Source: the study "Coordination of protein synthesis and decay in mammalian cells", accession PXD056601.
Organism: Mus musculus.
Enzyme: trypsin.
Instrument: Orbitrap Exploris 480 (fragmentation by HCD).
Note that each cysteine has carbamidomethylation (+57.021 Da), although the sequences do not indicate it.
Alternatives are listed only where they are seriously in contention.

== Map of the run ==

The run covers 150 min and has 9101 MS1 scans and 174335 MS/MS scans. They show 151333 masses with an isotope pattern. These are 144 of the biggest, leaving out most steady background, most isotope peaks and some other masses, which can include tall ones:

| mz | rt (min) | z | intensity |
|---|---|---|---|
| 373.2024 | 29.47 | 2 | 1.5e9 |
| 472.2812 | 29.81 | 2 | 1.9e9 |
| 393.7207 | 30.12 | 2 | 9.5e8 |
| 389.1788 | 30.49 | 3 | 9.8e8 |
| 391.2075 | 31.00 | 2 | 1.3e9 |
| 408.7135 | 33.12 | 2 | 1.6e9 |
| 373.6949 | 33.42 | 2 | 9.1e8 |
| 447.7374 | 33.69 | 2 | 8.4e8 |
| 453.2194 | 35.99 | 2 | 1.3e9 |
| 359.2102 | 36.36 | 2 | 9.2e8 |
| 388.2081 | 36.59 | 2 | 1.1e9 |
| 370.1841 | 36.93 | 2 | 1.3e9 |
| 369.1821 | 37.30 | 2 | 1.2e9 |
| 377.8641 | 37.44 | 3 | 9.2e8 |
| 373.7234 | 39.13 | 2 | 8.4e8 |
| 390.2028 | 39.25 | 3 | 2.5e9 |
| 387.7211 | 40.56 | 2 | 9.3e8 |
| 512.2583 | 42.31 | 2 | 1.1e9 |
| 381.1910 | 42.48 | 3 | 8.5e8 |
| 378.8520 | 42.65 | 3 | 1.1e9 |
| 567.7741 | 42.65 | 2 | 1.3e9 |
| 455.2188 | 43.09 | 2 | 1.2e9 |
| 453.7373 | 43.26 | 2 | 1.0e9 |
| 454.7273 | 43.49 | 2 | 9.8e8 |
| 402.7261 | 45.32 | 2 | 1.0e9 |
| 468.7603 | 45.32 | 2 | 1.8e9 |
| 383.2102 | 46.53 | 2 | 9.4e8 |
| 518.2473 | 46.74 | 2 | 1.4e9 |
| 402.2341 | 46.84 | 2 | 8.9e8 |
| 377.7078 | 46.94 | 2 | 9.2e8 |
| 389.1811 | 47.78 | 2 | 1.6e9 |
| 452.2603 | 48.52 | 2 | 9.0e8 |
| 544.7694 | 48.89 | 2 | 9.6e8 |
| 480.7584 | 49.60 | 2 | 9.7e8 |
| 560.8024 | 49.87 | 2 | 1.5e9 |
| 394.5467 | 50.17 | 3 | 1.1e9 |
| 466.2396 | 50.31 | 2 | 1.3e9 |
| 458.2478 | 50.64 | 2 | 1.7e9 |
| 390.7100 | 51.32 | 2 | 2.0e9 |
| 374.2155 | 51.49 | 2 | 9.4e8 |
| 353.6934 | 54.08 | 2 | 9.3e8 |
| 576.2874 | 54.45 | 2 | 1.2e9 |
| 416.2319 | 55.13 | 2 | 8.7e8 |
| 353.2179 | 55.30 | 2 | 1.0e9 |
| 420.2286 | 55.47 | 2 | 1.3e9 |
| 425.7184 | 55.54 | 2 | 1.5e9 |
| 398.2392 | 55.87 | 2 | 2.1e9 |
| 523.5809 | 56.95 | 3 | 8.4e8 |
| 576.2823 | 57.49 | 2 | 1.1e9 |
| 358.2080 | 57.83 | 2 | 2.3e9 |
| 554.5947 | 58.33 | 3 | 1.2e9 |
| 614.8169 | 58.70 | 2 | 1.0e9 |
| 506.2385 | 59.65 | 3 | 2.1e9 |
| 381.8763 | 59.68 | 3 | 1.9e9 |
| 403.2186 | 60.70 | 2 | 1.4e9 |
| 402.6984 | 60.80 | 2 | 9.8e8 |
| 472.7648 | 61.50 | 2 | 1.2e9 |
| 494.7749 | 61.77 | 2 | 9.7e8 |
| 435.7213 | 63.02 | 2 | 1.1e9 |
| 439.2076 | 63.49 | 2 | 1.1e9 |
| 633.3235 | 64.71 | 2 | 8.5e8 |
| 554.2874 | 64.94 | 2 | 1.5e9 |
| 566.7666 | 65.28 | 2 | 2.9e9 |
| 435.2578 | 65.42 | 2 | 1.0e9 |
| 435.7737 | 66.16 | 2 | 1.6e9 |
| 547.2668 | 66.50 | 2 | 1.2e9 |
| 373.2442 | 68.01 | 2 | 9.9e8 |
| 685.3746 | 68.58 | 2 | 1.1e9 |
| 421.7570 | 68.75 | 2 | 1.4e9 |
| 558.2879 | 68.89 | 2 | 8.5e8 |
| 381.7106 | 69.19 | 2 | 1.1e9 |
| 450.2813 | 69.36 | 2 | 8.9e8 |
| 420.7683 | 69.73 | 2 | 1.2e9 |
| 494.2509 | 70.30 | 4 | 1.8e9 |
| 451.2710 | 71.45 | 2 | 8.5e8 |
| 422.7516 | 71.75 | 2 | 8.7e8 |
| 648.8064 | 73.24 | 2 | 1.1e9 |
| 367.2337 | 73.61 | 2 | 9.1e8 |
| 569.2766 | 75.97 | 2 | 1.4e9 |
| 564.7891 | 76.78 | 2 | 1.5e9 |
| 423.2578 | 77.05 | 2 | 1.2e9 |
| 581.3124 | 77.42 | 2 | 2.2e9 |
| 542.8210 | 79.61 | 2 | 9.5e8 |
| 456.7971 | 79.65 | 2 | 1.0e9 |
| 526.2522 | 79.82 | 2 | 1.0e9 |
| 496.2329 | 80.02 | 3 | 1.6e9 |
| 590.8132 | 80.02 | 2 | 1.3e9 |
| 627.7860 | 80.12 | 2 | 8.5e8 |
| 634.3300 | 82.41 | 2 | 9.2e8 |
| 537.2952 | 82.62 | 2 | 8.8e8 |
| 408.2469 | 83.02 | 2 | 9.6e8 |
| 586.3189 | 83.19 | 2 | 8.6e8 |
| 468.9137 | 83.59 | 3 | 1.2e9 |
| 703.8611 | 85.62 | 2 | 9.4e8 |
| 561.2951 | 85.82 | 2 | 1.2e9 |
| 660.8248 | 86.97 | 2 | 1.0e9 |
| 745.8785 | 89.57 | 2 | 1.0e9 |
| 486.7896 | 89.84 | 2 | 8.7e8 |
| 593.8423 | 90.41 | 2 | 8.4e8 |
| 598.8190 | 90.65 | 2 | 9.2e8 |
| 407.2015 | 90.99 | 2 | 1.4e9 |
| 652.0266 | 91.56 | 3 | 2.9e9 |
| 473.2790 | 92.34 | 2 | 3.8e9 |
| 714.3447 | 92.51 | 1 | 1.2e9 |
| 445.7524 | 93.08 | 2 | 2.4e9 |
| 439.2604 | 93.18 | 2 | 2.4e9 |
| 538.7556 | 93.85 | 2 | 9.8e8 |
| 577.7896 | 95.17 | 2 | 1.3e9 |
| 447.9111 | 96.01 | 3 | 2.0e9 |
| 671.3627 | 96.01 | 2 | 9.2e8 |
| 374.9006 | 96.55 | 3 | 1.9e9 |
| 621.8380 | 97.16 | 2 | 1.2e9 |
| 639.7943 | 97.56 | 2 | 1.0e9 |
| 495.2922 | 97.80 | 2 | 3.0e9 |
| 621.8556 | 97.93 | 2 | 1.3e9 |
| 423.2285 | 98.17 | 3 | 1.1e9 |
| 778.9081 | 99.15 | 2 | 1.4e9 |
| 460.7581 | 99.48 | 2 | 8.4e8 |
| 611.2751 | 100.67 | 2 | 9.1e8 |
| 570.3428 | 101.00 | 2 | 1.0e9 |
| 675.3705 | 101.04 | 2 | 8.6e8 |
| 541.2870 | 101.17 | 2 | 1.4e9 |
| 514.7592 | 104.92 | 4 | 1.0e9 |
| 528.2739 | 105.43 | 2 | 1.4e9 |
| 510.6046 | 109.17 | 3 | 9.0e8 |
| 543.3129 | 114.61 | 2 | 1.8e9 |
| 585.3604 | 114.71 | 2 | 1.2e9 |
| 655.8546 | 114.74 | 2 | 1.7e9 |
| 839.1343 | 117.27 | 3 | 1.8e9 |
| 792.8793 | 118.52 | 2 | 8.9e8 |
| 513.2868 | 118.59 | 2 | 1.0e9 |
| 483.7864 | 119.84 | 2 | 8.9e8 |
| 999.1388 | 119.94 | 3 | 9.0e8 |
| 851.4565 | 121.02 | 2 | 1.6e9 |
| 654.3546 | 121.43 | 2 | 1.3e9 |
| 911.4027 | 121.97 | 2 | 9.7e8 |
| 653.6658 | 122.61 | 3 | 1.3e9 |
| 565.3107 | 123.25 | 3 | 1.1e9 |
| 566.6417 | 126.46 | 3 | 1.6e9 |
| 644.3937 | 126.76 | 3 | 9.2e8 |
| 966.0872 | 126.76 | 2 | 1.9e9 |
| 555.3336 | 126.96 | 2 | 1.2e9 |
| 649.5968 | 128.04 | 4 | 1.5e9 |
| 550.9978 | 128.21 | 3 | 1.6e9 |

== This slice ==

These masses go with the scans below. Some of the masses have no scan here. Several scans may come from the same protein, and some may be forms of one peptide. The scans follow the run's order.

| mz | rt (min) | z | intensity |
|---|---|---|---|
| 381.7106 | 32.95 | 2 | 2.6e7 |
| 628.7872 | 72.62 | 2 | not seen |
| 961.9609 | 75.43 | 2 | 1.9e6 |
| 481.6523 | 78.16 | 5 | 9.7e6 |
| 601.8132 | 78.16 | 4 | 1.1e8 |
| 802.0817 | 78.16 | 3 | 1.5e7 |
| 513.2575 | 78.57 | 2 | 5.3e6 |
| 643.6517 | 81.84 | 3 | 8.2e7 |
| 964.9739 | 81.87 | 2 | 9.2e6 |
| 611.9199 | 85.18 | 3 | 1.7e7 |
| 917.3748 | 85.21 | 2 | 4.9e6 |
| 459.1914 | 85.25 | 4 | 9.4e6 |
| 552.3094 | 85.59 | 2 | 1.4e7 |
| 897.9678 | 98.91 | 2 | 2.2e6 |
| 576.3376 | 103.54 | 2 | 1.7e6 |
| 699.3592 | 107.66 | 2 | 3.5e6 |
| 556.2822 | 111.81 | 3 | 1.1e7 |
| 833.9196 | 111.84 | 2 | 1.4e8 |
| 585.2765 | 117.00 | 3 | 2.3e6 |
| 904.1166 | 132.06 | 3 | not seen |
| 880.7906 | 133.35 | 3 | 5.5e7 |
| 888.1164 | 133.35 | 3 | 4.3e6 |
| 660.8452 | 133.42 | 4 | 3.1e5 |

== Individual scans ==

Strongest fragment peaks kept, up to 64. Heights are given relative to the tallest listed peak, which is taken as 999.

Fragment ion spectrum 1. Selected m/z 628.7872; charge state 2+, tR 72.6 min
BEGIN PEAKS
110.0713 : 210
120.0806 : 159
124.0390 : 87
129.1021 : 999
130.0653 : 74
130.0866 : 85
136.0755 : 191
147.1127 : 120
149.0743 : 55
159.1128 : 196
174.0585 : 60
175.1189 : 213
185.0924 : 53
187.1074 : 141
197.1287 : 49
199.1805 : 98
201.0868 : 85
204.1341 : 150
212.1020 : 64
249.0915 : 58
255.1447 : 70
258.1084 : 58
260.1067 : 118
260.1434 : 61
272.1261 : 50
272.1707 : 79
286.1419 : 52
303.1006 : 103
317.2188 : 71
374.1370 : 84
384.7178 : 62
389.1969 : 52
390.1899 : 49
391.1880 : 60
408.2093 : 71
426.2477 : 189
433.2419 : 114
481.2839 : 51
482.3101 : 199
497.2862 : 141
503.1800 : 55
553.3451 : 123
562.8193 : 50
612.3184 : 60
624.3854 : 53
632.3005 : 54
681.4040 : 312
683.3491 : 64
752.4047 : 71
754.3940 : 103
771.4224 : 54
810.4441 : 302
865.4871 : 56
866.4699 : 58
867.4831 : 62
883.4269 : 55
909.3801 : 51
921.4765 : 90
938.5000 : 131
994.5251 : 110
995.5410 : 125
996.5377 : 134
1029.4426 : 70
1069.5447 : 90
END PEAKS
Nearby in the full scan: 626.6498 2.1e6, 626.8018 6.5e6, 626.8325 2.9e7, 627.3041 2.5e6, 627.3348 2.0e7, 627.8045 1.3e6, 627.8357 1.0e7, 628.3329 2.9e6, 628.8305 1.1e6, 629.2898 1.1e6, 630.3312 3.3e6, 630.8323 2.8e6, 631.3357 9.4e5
Proposed peptides:
  (+42.01)-MEAEAADAPPGR [good]
Protein: WD repeat domain phosphoinositide-interacting protein 1 (Wipi1, Q8R3E3)
Marked peaks: y1 175.1189, y4 426.2477, y5 497.2862, y6 612.3184, y7 683.3491, y8 754.3940, y9 883.4269, b1 174.0585, b2 303.1006, b3 374.1370, b4 503.1800

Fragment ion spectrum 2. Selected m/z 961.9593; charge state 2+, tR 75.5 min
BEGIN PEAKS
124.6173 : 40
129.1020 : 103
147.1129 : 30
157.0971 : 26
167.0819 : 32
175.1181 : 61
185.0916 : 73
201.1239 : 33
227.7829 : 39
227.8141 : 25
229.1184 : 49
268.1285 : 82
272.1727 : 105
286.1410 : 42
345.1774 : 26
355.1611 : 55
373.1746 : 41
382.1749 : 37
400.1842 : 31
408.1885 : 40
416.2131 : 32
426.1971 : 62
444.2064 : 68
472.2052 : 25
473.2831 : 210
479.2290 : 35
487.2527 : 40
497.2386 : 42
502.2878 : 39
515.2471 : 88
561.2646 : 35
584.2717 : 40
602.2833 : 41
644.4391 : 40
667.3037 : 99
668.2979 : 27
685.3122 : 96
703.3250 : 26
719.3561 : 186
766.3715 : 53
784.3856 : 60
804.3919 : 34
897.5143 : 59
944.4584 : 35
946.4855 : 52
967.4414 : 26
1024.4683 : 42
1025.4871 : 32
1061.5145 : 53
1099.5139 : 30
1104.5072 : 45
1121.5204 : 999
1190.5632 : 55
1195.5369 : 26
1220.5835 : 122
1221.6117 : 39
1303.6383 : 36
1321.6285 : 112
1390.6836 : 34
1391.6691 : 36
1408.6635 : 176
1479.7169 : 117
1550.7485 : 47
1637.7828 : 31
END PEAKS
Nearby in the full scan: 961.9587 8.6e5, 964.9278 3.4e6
Proposed peptides:
  PSTSAASTVPGYSEDGGALR [firm]
Protein: WD repeat domain phosphoinositide-interacting protein 1 (Wipi1, Q8R3E3)
Marked peaks: y1 175.1181, y5 473.2831, y8 804.3919, y9 967.4414, y10 1024.4683, y11 1121.5204, y11^2 561.2646, y12 1220.5835, y13 1321.6285, y14 1408.6635, y15 1479.7169, y16 1550.7485, y17 1637.7828, b2 185.0916, b3 286.1410, b4 373.1746, b5 444.2064, b6 515.2471, b7 602.2833, b8 703.3250, y11-17 1104.5072, y13-18 1303.6383, y14-18 1390.6836, y14-17 1391.6691, b2-18 167.0819, b3-18 268.1285, b4-18 355.1611, b5-18 426.1971, b6-18 497.2386, b7-18 584.2717, b8-18 685.3122, b9-18 784.3856, a2 157.0971, a4 345.1774, a5 416.2131, a6 487.2527, internal TV 201.1239

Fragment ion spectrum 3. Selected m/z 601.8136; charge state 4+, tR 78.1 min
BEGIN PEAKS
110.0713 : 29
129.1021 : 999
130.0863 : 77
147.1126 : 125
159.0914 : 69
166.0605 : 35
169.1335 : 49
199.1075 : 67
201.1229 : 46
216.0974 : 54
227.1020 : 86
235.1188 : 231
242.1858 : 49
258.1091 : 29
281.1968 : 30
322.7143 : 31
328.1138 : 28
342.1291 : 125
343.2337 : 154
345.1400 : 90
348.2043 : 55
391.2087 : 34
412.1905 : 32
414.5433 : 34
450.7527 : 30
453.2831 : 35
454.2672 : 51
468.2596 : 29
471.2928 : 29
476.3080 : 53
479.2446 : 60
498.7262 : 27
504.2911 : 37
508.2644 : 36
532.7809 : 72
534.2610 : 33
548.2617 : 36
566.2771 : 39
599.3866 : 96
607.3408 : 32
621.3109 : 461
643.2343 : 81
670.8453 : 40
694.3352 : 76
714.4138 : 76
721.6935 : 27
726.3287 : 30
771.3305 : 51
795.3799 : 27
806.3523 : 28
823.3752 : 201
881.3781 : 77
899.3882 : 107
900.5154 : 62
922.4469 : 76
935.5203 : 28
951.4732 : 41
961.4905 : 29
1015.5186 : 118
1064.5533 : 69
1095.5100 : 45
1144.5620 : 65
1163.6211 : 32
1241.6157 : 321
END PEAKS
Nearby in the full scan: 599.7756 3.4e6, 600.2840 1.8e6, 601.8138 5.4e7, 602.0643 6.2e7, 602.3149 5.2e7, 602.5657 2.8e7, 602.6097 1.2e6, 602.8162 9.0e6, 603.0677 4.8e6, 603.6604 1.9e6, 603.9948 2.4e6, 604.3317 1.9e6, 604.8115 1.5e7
Proposed peptides:
  IKPHLMSQEVPEDWDKQPVK [firm]
Protein: Protein disulfide-isomerase (P4hb, P09103)
Marked peaks: y1 147.1126, y3 343.2337, y4 471.2928, y5 599.3866, y6 714.4138, y7^2 450.7527, y8 1015.5186, y8^2 508.2644, y9 1144.5620, y10 1241.6157, y10^2 621.3109, y10^3 414.5433, y11^2 670.8453, y18^3 721.6935, b2 242.1858, b8 935.5203, b8^2 468.2596, b9 1064.5533, b9^2 532.7809, b10 1163.6211, y1-18 129.1021, y1-17 130.0863, y4-18 453.2831, y4-17 454.2672, internal PED 342.1291, internal SQE 345.1400, internal PHL 348.2043, internal PHLM 479.2446, internal PHLMS 566.2771, internal PEDWD 643.2343, internal PHLMSQ 694.3352, internal PEDWDK 771.3305, Imm-H 110.0713, Imm-W 159.0914

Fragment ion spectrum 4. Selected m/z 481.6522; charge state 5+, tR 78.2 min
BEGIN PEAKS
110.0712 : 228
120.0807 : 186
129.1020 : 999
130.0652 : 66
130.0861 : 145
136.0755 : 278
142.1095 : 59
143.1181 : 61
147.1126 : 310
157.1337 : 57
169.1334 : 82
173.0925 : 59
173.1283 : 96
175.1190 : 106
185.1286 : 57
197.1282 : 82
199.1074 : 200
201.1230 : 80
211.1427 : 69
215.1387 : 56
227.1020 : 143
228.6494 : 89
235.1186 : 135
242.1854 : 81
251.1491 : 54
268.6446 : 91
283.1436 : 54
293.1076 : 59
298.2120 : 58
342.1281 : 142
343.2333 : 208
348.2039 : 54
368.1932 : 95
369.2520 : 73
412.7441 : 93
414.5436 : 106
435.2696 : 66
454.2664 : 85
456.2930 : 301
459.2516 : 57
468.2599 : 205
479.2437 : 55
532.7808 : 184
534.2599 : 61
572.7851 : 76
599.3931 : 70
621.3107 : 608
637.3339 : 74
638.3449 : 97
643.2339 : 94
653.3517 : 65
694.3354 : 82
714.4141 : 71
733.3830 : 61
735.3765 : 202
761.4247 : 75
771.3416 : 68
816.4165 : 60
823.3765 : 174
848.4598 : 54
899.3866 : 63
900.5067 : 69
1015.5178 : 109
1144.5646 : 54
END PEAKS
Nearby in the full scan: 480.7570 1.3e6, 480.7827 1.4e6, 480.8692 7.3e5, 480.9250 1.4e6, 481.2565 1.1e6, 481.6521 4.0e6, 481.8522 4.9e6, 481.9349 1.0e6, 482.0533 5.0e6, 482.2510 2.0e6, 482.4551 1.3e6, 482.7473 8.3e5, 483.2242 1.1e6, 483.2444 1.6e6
Same neutral mass as scan 3, in a different charge state and at about the same time. Shared peaks include scan 3's y1, y3, y5, y6, y8, y9, y10^2 and y10^3.
Proposed peptides:
  IKPHLMSQEVPEDWDKQPVK [firm]
Protein: Protein disulfide-isomerase (P4hb, P09103)
Marked peaks: y1 147.1126, y3 343.2333, y5 599.3931, y6 714.4141, y8 1015.5178, y9 1144.5646, y9^2 572.7851, y10^2 621.3107, y10^3 414.5436, b2 242.1854, b8^2 468.2599, b9^2 532.7808, y1-18 129.1020, y1-17 130.0861, y4-17 454.2664, b8-18^2 459.2516, internal PED 342.1281, internal PHL 348.2039, internal PHLM 479.2437, internal PEDWD 643.2339, internal PHLMSQ 694.3354, Imm-H 110.0712

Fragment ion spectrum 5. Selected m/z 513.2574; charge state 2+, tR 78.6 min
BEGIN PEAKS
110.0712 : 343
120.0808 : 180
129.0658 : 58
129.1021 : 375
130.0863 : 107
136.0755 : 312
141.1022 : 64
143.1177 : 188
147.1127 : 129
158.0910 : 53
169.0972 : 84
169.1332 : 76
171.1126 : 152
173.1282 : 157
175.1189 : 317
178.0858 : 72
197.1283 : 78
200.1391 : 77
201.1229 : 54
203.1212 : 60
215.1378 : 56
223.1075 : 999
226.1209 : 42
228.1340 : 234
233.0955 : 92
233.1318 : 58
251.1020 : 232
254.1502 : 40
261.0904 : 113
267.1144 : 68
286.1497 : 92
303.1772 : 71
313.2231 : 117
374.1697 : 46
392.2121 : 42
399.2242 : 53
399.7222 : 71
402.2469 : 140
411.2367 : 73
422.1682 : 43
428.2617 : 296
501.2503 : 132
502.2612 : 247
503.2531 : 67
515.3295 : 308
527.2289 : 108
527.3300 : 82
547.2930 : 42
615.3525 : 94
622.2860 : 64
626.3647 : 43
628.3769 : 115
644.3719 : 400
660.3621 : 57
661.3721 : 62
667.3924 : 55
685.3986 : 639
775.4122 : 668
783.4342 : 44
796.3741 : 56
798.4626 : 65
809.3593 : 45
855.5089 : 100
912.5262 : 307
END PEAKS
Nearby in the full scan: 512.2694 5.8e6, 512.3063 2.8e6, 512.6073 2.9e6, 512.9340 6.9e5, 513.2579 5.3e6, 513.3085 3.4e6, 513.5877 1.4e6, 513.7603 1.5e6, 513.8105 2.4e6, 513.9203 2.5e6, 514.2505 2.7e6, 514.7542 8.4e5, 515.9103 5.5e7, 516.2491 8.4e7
Proposed peptides:
  SYMELVQR [firm]
Protein: Protein CIP2A (Cip2a, Q8BWY9)
Marked peaks: y1 175.1189, y2 303.1772, y3 402.2469, y4 515.3295, y5 644.3719, y6 775.4122, b2 251.1020, y1-17 158.0910, y2-17 286.1497, y5-18 626.3647, a2 223.1075, Imm-Y 136.0755

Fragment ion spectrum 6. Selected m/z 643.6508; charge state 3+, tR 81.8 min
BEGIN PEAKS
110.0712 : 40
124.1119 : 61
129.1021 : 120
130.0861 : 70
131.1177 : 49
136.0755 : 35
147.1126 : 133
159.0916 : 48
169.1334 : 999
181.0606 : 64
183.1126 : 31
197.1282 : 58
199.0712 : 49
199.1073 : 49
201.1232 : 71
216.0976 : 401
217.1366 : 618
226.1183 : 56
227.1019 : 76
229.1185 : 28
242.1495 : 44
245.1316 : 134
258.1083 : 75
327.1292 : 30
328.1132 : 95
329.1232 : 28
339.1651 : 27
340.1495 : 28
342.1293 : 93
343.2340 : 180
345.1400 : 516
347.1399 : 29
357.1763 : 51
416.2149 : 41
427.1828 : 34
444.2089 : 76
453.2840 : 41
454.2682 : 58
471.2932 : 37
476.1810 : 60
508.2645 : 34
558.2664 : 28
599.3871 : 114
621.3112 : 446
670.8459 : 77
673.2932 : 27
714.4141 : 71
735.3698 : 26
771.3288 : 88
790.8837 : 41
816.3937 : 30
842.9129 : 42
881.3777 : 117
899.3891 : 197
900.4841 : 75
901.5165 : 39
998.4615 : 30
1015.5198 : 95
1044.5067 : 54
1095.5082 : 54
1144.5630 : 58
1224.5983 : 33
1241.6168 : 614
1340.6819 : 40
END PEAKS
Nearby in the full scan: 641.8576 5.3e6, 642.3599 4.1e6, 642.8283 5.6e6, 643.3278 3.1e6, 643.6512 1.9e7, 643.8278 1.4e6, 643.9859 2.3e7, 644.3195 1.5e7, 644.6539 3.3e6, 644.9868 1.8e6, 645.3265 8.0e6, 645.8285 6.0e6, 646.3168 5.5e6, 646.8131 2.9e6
Relative to scan 4, the neutral mass is about 475.29 Da lighter. Shared peaks include scan 4's y1, y3, y5, y6, y8, y9 and y10^2.
Proposed peptides:
  LMSQEVPEDWDKQPVK [firm]
Protein: Protein disulfide-isomerase (P4hb, P09103)
Marked peaks: y1 147.1126, y3 343.2340, y4 471.2932, y5 599.3871, y6 714.4141, y8 1015.5198, y8^2 508.2645, y9 1144.5630, y10 1241.6168, y10^2 621.3112, y11 1340.6819, y11^2 670.8459, y12^2 735.3698, y14^2 842.9129, b2 245.1316, y1-18 129.1021, y1-17 130.0861, y4-18 453.2840, y4-17 454.2682, y10-17 1224.5983, y13-17^2 790.8837, a2 217.1366, internal VP-28 169.1334, internal VP 197.1282, internal PE-28 199.1073, internal EV-28 201.1232, internal SQ 216.0976, internal QP 226.1183, internal PE 227.1019, internal EV 229.1185, internal QE 258.1083, internal SQE-18 327.1292, internal QEV-18 339.1651, internal PED 342.1293, internal SQE 345.1400, internal MSQ 347.1399, internal QEV 357.1763, internal SQEV 444.2089, internal MSQE 476.1810, internal WDKQ 558.2664, internal PEDWDK 771.3288, Imm-W 159.0916

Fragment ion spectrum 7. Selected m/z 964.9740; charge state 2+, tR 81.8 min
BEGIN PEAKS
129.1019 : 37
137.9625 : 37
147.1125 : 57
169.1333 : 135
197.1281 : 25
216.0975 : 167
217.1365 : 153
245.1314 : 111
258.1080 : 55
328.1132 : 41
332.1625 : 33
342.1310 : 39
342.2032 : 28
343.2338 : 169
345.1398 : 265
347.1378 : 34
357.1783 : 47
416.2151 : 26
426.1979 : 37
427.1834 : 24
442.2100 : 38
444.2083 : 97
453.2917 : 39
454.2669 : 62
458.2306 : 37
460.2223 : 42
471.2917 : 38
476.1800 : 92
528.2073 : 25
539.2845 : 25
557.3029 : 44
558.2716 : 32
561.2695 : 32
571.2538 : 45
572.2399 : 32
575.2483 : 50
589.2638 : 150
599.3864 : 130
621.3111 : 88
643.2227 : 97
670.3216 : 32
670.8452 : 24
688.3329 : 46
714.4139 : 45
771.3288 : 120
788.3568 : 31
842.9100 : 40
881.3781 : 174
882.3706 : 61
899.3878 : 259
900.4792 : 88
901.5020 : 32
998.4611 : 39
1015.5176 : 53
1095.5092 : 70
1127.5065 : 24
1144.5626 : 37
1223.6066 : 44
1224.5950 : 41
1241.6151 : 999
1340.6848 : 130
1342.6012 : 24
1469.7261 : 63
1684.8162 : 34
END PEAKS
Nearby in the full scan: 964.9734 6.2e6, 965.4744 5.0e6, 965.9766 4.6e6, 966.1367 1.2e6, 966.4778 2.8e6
The same neutral mass as scan 6, at another charge and at about the same time. The peaks in common include scan 6's y6, y8, y9, y10, y10^2, y11, y11^2 and y14^2.
Proposed peptides:
  LMSQEVPEDWDKQPVK [firm]
Protein: Protein disulfide-isomerase (P4hb, P09103)
Marked peaks: y1 147.1125, y3 343.2338, y4 471.2917, y5 599.3864, y6 714.4139, y8 1015.5176, y9 1144.5626, y10 1241.6151, y10^2 621.3111, y11 1340.6848, y11^2 670.8452, y12 1469.7261, y14 1684.8162, y14^2 842.9100, b2 245.1314, b3 332.1625, b4 460.2223, b5 589.2638, b6 688.3329, y1-18 129.1019, y4-17 454.2669, y10-18 1223.6066, y10-17 1224.5950, b4-18 442.2100, b5-18 571.2538, b5-17 572.2399, b6-18 670.3216, a2 217.1365, a5 561.2695, internal VP-28 169.1333, internal VP 197.1281, internal SQ 216.0975, internal QE 258.1080, internal PED 342.1310, internal SQE 345.1398, internal MSQ 347.1378, internal QEV 357.1783, internal SQEV 444.2083, internal MSQE 476.1800, internal PEDW 528.2073, internal PEDWDK 771.3288

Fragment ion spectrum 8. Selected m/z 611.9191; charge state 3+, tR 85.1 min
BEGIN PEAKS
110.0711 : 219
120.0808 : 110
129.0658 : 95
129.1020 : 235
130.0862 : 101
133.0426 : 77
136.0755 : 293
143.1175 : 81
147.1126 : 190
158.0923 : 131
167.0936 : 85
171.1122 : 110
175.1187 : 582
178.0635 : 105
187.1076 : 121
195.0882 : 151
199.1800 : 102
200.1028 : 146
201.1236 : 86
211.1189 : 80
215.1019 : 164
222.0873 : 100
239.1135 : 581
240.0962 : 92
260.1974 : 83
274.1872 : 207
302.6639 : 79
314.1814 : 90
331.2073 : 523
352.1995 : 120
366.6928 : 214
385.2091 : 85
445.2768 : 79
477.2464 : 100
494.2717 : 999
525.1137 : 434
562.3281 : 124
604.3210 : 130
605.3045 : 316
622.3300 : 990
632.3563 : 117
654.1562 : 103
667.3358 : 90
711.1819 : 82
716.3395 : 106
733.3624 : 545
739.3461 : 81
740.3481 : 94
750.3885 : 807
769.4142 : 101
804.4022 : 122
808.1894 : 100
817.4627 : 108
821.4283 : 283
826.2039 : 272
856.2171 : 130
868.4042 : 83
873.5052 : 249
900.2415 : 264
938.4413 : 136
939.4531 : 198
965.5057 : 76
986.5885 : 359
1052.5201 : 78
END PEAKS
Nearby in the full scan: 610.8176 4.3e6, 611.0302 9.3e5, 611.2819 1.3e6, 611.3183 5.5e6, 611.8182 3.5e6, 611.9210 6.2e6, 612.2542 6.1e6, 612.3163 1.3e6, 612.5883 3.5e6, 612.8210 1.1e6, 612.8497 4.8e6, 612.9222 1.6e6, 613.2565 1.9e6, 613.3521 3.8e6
Proposed peptides:
  VDATEESDLAQQYGVR plus an iron(III) ion in place of three protons (+52.911 Da), site not determined [good]
Protein: Protein disulfide-isomerase (P4hb, P09103)
Marked peaks: y1 175.1187, y2 274.1872, y3 331.2073, y4 494.2717, y5 622.3300, y6 750.3885, y7 821.4283, b2 215.1019, b8 900.2415, y1-17 158.0923, y3-17 314.1814, y4-17 477.2464, y5-17 605.3045, y6-17 733.3624, y7-17 804.4022, a2 187.1076, internal AQ 200.1028, Imm-Y 136.0755

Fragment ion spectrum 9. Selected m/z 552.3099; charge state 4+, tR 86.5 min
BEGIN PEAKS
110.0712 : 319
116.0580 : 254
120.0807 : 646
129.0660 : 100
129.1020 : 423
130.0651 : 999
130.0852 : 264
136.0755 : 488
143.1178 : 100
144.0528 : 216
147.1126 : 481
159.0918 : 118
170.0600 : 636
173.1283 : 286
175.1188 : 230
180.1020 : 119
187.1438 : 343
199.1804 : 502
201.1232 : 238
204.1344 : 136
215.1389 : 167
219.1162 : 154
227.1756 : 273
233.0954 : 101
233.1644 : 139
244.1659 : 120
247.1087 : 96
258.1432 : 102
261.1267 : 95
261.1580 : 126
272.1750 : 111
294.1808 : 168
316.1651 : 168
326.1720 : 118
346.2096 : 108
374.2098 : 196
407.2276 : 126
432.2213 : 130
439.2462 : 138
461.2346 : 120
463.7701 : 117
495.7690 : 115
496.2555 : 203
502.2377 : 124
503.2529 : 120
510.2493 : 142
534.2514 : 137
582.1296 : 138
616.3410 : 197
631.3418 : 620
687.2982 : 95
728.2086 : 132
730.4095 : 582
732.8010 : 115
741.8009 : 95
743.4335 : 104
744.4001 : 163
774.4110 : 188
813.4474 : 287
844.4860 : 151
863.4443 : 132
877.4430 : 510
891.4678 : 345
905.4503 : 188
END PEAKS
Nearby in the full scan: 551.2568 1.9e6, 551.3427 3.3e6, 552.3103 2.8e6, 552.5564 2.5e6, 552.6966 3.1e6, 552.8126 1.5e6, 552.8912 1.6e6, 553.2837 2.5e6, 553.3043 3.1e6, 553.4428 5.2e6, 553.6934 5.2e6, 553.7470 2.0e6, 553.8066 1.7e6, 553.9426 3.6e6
Proposed peptides:
  LASASEKGTVIRVFSVPEGQK via the M+3 peak [fair]
Protein: WD repeat domain phosphoinositide-interacting protein 1 (Wipi1, Q8R3E3), if the peptide is right
Marked peaks: y1 147.1126, y4 461.2346, y8 891.4678, y9^2 495.7690, b8 744.4001, b14^2 730.4095, y1-18 129.1020, y1-17 130.0852, y2-17 258.1432, a3 244.1659, internal VPE 326.1720, Imm-F 120.0807

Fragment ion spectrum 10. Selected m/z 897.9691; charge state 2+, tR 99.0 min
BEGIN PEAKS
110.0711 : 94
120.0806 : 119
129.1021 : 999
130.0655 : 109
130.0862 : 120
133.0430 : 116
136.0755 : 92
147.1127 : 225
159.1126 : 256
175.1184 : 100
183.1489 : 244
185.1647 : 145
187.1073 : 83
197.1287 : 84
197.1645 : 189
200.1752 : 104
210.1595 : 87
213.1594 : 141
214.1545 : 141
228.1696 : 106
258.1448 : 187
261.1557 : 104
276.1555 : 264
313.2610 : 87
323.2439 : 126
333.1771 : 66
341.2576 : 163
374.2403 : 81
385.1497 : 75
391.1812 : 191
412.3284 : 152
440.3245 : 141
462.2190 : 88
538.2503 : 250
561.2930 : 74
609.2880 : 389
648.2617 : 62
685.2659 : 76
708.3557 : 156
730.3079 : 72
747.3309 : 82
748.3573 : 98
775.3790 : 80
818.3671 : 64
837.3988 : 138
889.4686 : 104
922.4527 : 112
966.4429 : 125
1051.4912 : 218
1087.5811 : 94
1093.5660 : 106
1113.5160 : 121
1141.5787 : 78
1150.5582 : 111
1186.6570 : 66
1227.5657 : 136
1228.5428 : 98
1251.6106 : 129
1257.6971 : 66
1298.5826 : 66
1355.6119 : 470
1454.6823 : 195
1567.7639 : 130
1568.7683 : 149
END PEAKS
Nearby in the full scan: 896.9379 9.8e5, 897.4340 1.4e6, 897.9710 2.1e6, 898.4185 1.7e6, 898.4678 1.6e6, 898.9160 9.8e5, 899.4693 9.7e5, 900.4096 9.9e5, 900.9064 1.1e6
Proposed peptides:
  KVLVGANFEEVAFDEK [firm]
Protein: Protein disulfide-isomerase (P4hb, P09103)
Marked peaks: y1 147.1127, y2 276.1555, y3 391.1812, y4 538.2503, y5 609.2880, y6 708.3557, y7 837.3988, y8 966.4429, y9 1113.5160, y10 1227.5657, y11 1298.5826, y12 1355.6119, y13 1454.6823, y14 1567.7639, b2 228.1696, b3 341.2576, b4 440.3245, b10 1087.5811, b11 1186.6570, b12 1257.6971, y1-18 129.1021, y1-17 130.0862, y2-18 258.1448, y14-18^2 775.3790, b2-18 210.1595, b3-18 323.2439, a2 200.1752, a3 313.2610, a4 412.3284, internal VL-28 185.1647, internal VL 213.1594, Imm-F 120.0806, y14+i 1568.7683

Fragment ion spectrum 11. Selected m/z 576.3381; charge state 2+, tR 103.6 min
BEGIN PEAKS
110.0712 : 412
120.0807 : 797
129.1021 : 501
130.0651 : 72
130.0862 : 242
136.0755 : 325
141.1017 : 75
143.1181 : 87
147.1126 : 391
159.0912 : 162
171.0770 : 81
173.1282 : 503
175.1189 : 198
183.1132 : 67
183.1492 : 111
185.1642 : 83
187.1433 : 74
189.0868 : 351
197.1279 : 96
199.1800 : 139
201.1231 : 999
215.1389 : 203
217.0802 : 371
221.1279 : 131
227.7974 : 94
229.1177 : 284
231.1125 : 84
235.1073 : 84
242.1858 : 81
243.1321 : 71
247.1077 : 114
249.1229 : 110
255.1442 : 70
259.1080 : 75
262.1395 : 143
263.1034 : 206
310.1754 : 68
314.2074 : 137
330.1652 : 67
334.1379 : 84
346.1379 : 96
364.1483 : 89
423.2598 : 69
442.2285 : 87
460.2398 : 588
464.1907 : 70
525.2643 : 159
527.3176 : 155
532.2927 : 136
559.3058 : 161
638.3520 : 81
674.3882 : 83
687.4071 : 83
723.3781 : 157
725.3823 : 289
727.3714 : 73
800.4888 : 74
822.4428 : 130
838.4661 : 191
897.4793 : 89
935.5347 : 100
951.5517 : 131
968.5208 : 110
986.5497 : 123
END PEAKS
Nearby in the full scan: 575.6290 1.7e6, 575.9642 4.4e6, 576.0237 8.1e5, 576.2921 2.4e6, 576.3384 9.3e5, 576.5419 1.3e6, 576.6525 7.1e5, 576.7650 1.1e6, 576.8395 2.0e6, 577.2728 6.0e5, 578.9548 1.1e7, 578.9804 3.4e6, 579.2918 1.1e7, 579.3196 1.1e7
Proposed peptides:
  SLLLSISQYK [firm]
Protein: Protein CIP2A (Cip2a, Q8BWY9)
Marked peaks: y1 147.1126, y2 310.1754, y4 525.2643, y5 638.3520, y6 725.3823, y7 838.4661, y8 951.5517, b2 201.1231, b3 314.2074, y1-18 129.1021, y1-17 130.0862, b2-18 183.1132, a2 173.1282, Imm-Y 136.0755
Probable second peptide in the scan: VEFDTFGELKVPTDK (3+), giving b2 229.1177, y2 262.1395, y4 460.2398, y5 559.3058, y6 687.4071, y7 800.4888, y9 986.5497

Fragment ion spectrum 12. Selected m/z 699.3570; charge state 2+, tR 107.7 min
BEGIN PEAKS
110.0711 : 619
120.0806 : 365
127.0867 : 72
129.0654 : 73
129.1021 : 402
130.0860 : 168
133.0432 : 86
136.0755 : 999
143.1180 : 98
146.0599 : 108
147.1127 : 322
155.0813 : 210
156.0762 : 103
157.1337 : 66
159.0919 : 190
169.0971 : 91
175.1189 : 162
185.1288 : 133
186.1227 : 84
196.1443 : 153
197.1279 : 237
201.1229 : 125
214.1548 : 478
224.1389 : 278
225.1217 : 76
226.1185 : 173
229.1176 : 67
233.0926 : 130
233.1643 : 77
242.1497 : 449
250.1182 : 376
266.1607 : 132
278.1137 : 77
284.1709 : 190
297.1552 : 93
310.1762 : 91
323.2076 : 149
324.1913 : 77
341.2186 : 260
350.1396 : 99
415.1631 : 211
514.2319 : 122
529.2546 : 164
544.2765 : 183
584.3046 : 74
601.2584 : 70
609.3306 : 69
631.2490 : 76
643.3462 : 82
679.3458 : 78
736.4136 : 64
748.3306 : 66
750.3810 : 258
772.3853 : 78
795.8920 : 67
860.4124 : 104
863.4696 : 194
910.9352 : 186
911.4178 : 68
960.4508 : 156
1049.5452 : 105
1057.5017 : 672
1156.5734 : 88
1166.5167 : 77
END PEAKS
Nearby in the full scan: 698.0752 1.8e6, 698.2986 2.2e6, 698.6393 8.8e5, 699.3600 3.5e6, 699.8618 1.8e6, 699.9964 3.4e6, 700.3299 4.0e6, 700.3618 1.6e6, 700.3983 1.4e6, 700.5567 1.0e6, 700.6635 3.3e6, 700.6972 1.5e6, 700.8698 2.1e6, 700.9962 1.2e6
Proposed peptides:
  QLVPGMEVSFYK [firm]
Protein: Protein CIP2A (Cip2a, Q8BWY9)
Marked peaks: y1 147.1127, y2 310.1762, y4 544.2765, y5 643.3462, y6 772.3853, y8 960.4508, y9 1057.5017, y9^2 529.2546, y10 1156.5734, b2 242.1497, b3 341.2186, y1-18 129.1021, y1-17 130.0860, b2-18 224.1389, b2-17 225.1217, b3-18 323.2076, b3-17 324.1913, a2 214.1548, internal PG-28 127.0867, internal PG 155.0813, internal VP 197.1279, internal EV-28 201.1229, internal EV 229.1176, internal PGME 415.1631, internal PGMEV 514.2319, Imm-F 120.0806, Imm-Y 136.0755

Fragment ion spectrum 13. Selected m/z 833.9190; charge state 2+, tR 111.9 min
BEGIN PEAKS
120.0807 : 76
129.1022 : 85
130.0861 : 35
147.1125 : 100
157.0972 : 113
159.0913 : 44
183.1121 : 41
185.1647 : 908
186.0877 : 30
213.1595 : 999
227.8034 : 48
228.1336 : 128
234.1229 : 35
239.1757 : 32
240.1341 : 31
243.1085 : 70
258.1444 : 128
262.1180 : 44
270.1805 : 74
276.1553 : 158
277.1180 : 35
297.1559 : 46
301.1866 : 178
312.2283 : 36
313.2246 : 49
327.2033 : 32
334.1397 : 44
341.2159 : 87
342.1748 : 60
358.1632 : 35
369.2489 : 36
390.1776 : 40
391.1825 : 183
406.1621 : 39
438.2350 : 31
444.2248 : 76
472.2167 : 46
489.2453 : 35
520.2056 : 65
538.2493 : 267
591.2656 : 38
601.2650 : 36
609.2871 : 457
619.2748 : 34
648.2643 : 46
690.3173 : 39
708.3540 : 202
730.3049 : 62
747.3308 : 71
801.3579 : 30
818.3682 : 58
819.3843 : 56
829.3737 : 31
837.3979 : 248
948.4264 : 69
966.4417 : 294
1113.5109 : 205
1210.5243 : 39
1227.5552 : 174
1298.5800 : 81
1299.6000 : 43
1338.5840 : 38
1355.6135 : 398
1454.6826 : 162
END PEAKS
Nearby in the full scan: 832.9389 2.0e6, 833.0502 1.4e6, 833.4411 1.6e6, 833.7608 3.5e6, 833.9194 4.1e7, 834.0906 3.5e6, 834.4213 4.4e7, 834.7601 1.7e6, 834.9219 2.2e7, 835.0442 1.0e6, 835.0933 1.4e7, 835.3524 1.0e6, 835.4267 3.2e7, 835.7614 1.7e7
Relative to scan 10, this peptide measures about 128.10 Da lighter. The peaks in common include that scan's y6, y7, y8, y9, y10, y11, y12 and y13. Moved by the same mass: scan 10's b3 to 213.1595 (b2 here), b4 to 312.2283 (b3 here).
Proposed peptides:
  VLVGANFEEVAFDEK [firm]
Protein: Protein disulfide-isomerase (P4hb, P09103)
Marked peaks: y1 147.1125, y2 276.1553, y3 391.1825, y4 538.2493, y5 609.2871, y6 708.3540, y7 837.3979, y8 966.4417, y9 1113.5109, y10 1227.5552, y11 1298.5800, y12 1355.6135, y13 1454.6826, b2 213.1595, b3 312.2283, b4 369.2489, y1-18 129.1022, y1-17 130.0861, y2-18 258.1444, y7-18 819.3843, y8-18 948.4264, y10-17 1210.5243, y12-17 1338.5840, a2 185.1647, internal VG 157.0972, internal AN 186.0877, internal VGA 228.1336, internal NF-28 234.1229, internal GAN 243.1085, internal NF 262.1180, internal LVG 270.1805, internal FE 277.1180, internal AFD 334.1397, internal LVGA 341.2159, internal VGAN 342.1748, internal EEV 358.1632, internal GANF 390.1776, internal FEE 406.1621, internal NFEE 520.2056, Imm-F 120.0807

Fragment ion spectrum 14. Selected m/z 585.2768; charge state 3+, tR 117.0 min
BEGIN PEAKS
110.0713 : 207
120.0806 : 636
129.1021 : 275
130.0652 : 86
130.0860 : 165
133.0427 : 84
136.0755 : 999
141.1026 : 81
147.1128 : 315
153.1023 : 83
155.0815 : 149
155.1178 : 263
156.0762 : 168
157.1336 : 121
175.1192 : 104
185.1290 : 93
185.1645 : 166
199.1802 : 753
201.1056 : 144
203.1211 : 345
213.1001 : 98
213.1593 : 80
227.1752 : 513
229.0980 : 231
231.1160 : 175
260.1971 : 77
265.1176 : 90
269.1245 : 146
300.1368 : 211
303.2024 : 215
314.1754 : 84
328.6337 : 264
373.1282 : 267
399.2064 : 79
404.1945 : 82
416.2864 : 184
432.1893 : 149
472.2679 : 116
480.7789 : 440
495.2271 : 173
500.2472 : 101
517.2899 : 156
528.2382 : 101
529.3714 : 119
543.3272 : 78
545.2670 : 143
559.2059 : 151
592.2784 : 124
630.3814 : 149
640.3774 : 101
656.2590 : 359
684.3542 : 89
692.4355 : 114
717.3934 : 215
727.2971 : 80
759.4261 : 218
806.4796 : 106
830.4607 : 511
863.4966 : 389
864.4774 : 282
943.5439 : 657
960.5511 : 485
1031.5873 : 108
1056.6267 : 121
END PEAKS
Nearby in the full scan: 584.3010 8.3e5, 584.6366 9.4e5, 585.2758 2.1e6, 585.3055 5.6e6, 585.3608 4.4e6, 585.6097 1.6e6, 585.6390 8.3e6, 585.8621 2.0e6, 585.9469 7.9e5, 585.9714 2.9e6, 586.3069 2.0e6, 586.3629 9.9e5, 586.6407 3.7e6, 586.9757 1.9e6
Proposed peptides:
  KNVFVEFYAPWCGH [firm]
Protein: Protein disulfide-isomerase (P4hb, P09103)
Marked peaks: y1 156.0762, y2 213.1001, y3 373.1282, y4 559.2059, y5 656.2590, y5^2 328.6337, y6 727.2971, b6 717.3934, Imm-H 110.0713, Imm-F 120.0806, Imm-C(cam) 133.0427, Imm-Y 136.0755

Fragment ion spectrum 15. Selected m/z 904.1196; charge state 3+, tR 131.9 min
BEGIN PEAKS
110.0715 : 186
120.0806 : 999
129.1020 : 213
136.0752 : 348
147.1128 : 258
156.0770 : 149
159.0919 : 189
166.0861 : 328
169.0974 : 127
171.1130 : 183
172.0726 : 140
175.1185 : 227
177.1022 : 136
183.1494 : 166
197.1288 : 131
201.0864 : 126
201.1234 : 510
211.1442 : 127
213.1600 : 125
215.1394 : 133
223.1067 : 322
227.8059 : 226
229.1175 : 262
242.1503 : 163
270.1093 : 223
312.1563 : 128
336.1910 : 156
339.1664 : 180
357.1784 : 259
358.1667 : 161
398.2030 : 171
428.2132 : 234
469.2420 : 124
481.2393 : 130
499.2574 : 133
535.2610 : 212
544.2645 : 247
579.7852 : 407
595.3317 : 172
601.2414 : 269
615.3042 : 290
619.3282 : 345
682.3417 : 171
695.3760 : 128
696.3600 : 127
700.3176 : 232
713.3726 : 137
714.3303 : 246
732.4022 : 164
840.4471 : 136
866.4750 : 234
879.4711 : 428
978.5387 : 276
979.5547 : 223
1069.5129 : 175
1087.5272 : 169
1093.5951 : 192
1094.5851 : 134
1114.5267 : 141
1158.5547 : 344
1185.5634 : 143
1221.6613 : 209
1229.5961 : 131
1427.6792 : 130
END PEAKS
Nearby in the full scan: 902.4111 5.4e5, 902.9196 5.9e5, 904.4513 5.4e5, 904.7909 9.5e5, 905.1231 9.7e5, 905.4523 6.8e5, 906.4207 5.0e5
Proposed peptides:
  TGPAATTLSDTAAAESLVDSSEVTVIGF [good]
Protein: Protein disulfide-isomerase (P4hb, P09103)
Marked peaks: y1 166.0861, y2 223.1067, y3 336.1910, b5 398.2030, b6 499.2574, b8 713.3726, b12 1087.5272, b13 1158.5547, b14 1229.5961, b6-18 481.2393, b8-18 695.3760, b12-18 1069.5129, b16-18 1427.6792, Imm-F 120.0806

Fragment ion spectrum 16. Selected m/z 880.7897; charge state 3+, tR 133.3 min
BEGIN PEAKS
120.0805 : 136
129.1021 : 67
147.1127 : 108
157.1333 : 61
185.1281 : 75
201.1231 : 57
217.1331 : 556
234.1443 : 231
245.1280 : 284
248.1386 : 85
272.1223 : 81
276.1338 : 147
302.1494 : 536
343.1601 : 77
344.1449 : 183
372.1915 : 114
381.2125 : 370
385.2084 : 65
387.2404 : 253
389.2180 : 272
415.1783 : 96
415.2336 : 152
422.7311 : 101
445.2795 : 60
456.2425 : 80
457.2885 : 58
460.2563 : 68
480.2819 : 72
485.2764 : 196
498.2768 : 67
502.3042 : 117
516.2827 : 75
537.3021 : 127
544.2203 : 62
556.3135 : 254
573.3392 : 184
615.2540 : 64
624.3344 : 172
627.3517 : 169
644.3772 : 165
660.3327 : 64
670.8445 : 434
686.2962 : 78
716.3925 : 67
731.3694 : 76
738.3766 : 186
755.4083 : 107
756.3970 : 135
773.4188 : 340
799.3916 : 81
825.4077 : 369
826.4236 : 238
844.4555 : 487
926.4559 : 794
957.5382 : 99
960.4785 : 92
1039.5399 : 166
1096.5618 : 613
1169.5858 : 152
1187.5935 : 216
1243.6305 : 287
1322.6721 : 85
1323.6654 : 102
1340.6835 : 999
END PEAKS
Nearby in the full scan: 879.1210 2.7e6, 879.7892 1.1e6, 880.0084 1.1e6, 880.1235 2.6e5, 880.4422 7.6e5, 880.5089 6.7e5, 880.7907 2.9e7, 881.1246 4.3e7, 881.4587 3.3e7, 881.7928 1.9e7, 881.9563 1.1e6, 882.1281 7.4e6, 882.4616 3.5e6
Proposed peptides:
  QFLLAAEAIDDIPFGITSNSGVFSK [firm]
Protein: Protein disulfide-isomerase (P4hb, P09103)
Marked peaks: y1 147.1127, y2 234.1443, y3 381.2125, y4 480.2819, y5 537.3021, y6 624.3344, y7 738.3766, y8 825.4077, y9 926.4559, y10 1039.5399, y11 1096.5618, y12 1243.6305, y13 1340.6835, y13^2 670.8445, b2 276.1338, b3 389.2180, b4 502.3042, b5 573.3392, b6 644.3772, b7 773.4188, b8 844.4555, b9 957.5382, b11 1187.5935, y1-18 129.1021, y13-18 1322.6721, y13-17 1323.6654, b3-17 372.1915, b4-17 485.2764, b5-17 556.3135, b6-17 627.3517, b7-18 755.4083, b7-17 756.3970, b11-18 1169.5858, a2 248.1386, internal LA-28 157.1333, internal LA 185.1281, internal PF-28 217.1331, internal PF 245.1280, internal AAE 272.1223, internal PFG 302.1494, internal AAEA 343.1601, internal IDD 344.1449, internal LAAE 385.2084, internal IPFG 415.2336, internal FLLA 445.2795, internal PFGIT 516.2827, Imm-F 120.0805

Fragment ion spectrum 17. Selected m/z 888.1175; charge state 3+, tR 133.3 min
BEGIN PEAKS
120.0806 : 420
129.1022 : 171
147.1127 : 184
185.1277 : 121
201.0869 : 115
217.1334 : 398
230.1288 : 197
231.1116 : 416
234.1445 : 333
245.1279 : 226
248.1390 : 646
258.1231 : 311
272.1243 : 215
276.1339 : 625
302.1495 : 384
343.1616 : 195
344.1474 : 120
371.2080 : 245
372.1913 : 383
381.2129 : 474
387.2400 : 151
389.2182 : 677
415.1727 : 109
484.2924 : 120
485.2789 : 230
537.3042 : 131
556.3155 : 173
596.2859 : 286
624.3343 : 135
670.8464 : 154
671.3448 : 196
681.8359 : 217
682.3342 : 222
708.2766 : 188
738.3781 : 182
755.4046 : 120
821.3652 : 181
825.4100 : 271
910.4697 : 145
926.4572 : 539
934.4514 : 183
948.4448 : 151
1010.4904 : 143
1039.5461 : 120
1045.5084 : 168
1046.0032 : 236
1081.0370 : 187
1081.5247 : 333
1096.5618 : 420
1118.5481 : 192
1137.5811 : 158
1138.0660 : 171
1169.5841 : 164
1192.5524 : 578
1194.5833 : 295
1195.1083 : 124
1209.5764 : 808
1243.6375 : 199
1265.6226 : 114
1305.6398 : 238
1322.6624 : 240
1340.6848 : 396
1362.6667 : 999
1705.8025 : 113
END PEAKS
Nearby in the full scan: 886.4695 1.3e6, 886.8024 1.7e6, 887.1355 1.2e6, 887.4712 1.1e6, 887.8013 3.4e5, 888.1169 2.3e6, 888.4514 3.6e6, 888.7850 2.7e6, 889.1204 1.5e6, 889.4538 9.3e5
Relative to scan 16, the neutral mass is about 21.98 Da heavier. The peaks in common include scan 16's y7, y8, y9, y10, y11, y12, y13 and y13^2. Moved by the same mass: that scan's b11 to 1209.5764.
Proposed peptides:
  QFLLAAEAIDDIPFGITSNSGVFSK with a sodium ion in place of a proton (+21.982 Da) (unlocalised) [good]
Protein: Protein disulfide-isomerase (P4hb, P09103)
Marked peaks: y1 147.1127, y2 234.1445, y3 381.2129, y5 537.3042, y6 624.3343, y7 738.3781, y8 825.4100, y9 926.4572, y10 1039.5461, y11 1096.5618, y12 1243.6375, y13 1340.6848, y13^2 670.8464, y16 1705.8025, y20^2 1045.5084, b2 276.1339, b3 389.2182, b11 1209.5764, b12 1322.6624, y1-18 129.1022, b2-18 258.1231, b3-18 371.2080, b3-17 372.1913, b4-18 484.2924, b4-17 485.2789, b5-17 556.3155, b7-18 755.4046, b11-17 1192.5524, b12-17 1305.6398, a2 248.1390, internal LA 185.1277, internal AE 201.0869, internal PF-28 217.1334, internal PF 245.1279, internal AAE 272.1243, internal PFG 302.1495, internal AAEA 343.1616, Imm-F 120.0806, y13^2+i 671.3448, y20^2+i 1046.0032

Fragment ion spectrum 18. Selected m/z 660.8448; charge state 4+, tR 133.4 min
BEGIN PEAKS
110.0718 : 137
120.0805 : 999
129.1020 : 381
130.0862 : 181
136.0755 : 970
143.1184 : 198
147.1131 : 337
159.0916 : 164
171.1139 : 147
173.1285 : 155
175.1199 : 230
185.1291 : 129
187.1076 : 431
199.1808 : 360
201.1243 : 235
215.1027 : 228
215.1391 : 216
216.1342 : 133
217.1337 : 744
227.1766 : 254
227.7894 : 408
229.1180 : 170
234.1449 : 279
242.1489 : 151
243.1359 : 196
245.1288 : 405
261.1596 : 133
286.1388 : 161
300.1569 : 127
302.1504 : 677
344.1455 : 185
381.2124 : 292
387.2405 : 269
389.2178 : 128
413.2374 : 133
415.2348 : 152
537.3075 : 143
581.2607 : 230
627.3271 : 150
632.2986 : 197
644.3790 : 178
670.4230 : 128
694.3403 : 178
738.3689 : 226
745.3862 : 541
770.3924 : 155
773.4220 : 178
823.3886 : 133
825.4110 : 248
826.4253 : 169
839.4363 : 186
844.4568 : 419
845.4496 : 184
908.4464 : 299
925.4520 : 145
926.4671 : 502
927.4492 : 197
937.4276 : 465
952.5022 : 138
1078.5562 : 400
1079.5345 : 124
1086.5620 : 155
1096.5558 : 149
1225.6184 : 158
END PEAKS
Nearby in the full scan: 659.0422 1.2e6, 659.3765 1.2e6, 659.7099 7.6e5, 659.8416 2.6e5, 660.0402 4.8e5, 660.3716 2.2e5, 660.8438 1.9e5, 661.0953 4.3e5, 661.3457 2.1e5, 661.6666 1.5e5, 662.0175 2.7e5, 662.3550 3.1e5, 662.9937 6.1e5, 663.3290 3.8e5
Same neutral mass as scan 16, at another charge and at about the same time. Shared peaks include scan 16's y1, y2, y3, y5, y7, y8, y9 and y11.
Proposed peptides:
  QFLLAAEAIDDIPFGITSNSGVFSK [firm]
Protein: Protein disulfide-isomerase (P4hb, P09103)
Marked peaks: y1 147.1131, y2 234.1449, y3 381.2124, y5 537.3075, y7 738.3689, y8 825.4110, y9 926.4671, y11 1096.5558, b3 389.2178, b6 644.3790, b7 773.4220, b8 844.4568, y1-18 129.1020, y1-17 130.0862, y2-18 216.1342, y9-18 908.4464, y11-18 1078.5562, y11-17 1079.5345, y12-18 1225.6184, internal AID 300.1569, internal PFG 302.1504, internal IDD 344.1455, internal IPFG 415.2348, Imm-F 120.0805

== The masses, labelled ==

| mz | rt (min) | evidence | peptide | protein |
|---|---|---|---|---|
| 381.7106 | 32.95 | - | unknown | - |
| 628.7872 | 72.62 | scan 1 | (+42.01)-MEAEAADAPPGR | Wipi1 |
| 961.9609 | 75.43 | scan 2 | PSTSAASTVPGYSEDGGALR | Wipi1 |
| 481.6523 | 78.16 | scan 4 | IKPHLMSQEVPEDWDKQPVK | P4hb |
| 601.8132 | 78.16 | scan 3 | IKPHLMSQEVPEDWDKQPVK | P4hb |
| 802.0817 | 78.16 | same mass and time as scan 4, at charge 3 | IKPHLMSQEVPEDWDKQPVK | P4hb |
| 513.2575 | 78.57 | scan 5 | SYMELVQR | Cip2a |
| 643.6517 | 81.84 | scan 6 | LMSQEVPEDWDKQPVK | P4hb |
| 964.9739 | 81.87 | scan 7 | LMSQEVPEDWDKQPVK | P4hb |
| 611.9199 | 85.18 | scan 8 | VDATEESDLAQQYGVR + an iron(III) ion in place of three protons (+52.911 Da) (site open) | P4hb |
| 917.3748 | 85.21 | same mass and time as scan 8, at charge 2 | VDATEESDLAQQYGVR with an iron(III) ion in place of three protons (+52.911 Da); the site is not settled | P4hb |
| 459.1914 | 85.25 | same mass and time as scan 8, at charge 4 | VDATEESDLAQQYGVR with an iron(III) ion in place of three protons (+52.911 Da) (unlocalised) | P4hb |
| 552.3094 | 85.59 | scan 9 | LASASEKGTVIRVFSVPEGQK via the M+3 peak (uncertain) | Wipi1, if the peptide is right |
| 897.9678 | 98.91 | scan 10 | KVLVGANFEEVAFDEK | P4hb |
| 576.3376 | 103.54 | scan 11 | SLLLSISQYK | Cip2a |
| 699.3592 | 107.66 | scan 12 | QLVPGMEVSFYK | Cip2a |
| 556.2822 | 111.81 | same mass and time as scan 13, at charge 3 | VLVGANFEEVAFDEK | P4hb |
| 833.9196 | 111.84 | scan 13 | VLVGANFEEVAFDEK | P4hb |
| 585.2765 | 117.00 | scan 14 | KNVFVEFYAPWCGH | P4hb |
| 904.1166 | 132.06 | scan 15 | TGPAATTLSDTAAAESLVDSSEVTVIGF | P4hb |
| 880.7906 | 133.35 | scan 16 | QFLLAAEAIDDIPFGITSNSGVFSK | P4hb |
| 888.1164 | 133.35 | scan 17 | QFLLAAEAIDDIPFGITSNSGVFSK, carrying a sodium ion in place of a proton (+21.982 Da) at an undetermined site | P4hb |
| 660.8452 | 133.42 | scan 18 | QFLLAAEAIDDIPFGITSNSGVFSK | P4hb |

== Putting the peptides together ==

- Scans 1 and 2: 2 peptides of WD repeat domain phosphoinositide-interacting protein 1 (Wipi1, Q8R3E3). These scans cover residues 1-12 and 388-407 of its 446 residues. Scan 9 may belong here too.
- Scans 3, 4, 6, 7, 8, 10, 13, 14, 15, 16, 17 and 18: 8 peptides of Protein disulfide-isomerase (P4hb, P09103). These scans cover residues 84-99, 135-162, 173-197 and 353-401 of its 509 residues.
- Scans 5, 11 and 12: 3 peptides of Protein CIP2A (Cip2a, Q8BWY9). These scans cover residues 9-18, 492-503 and 732-739 of its 907 residues.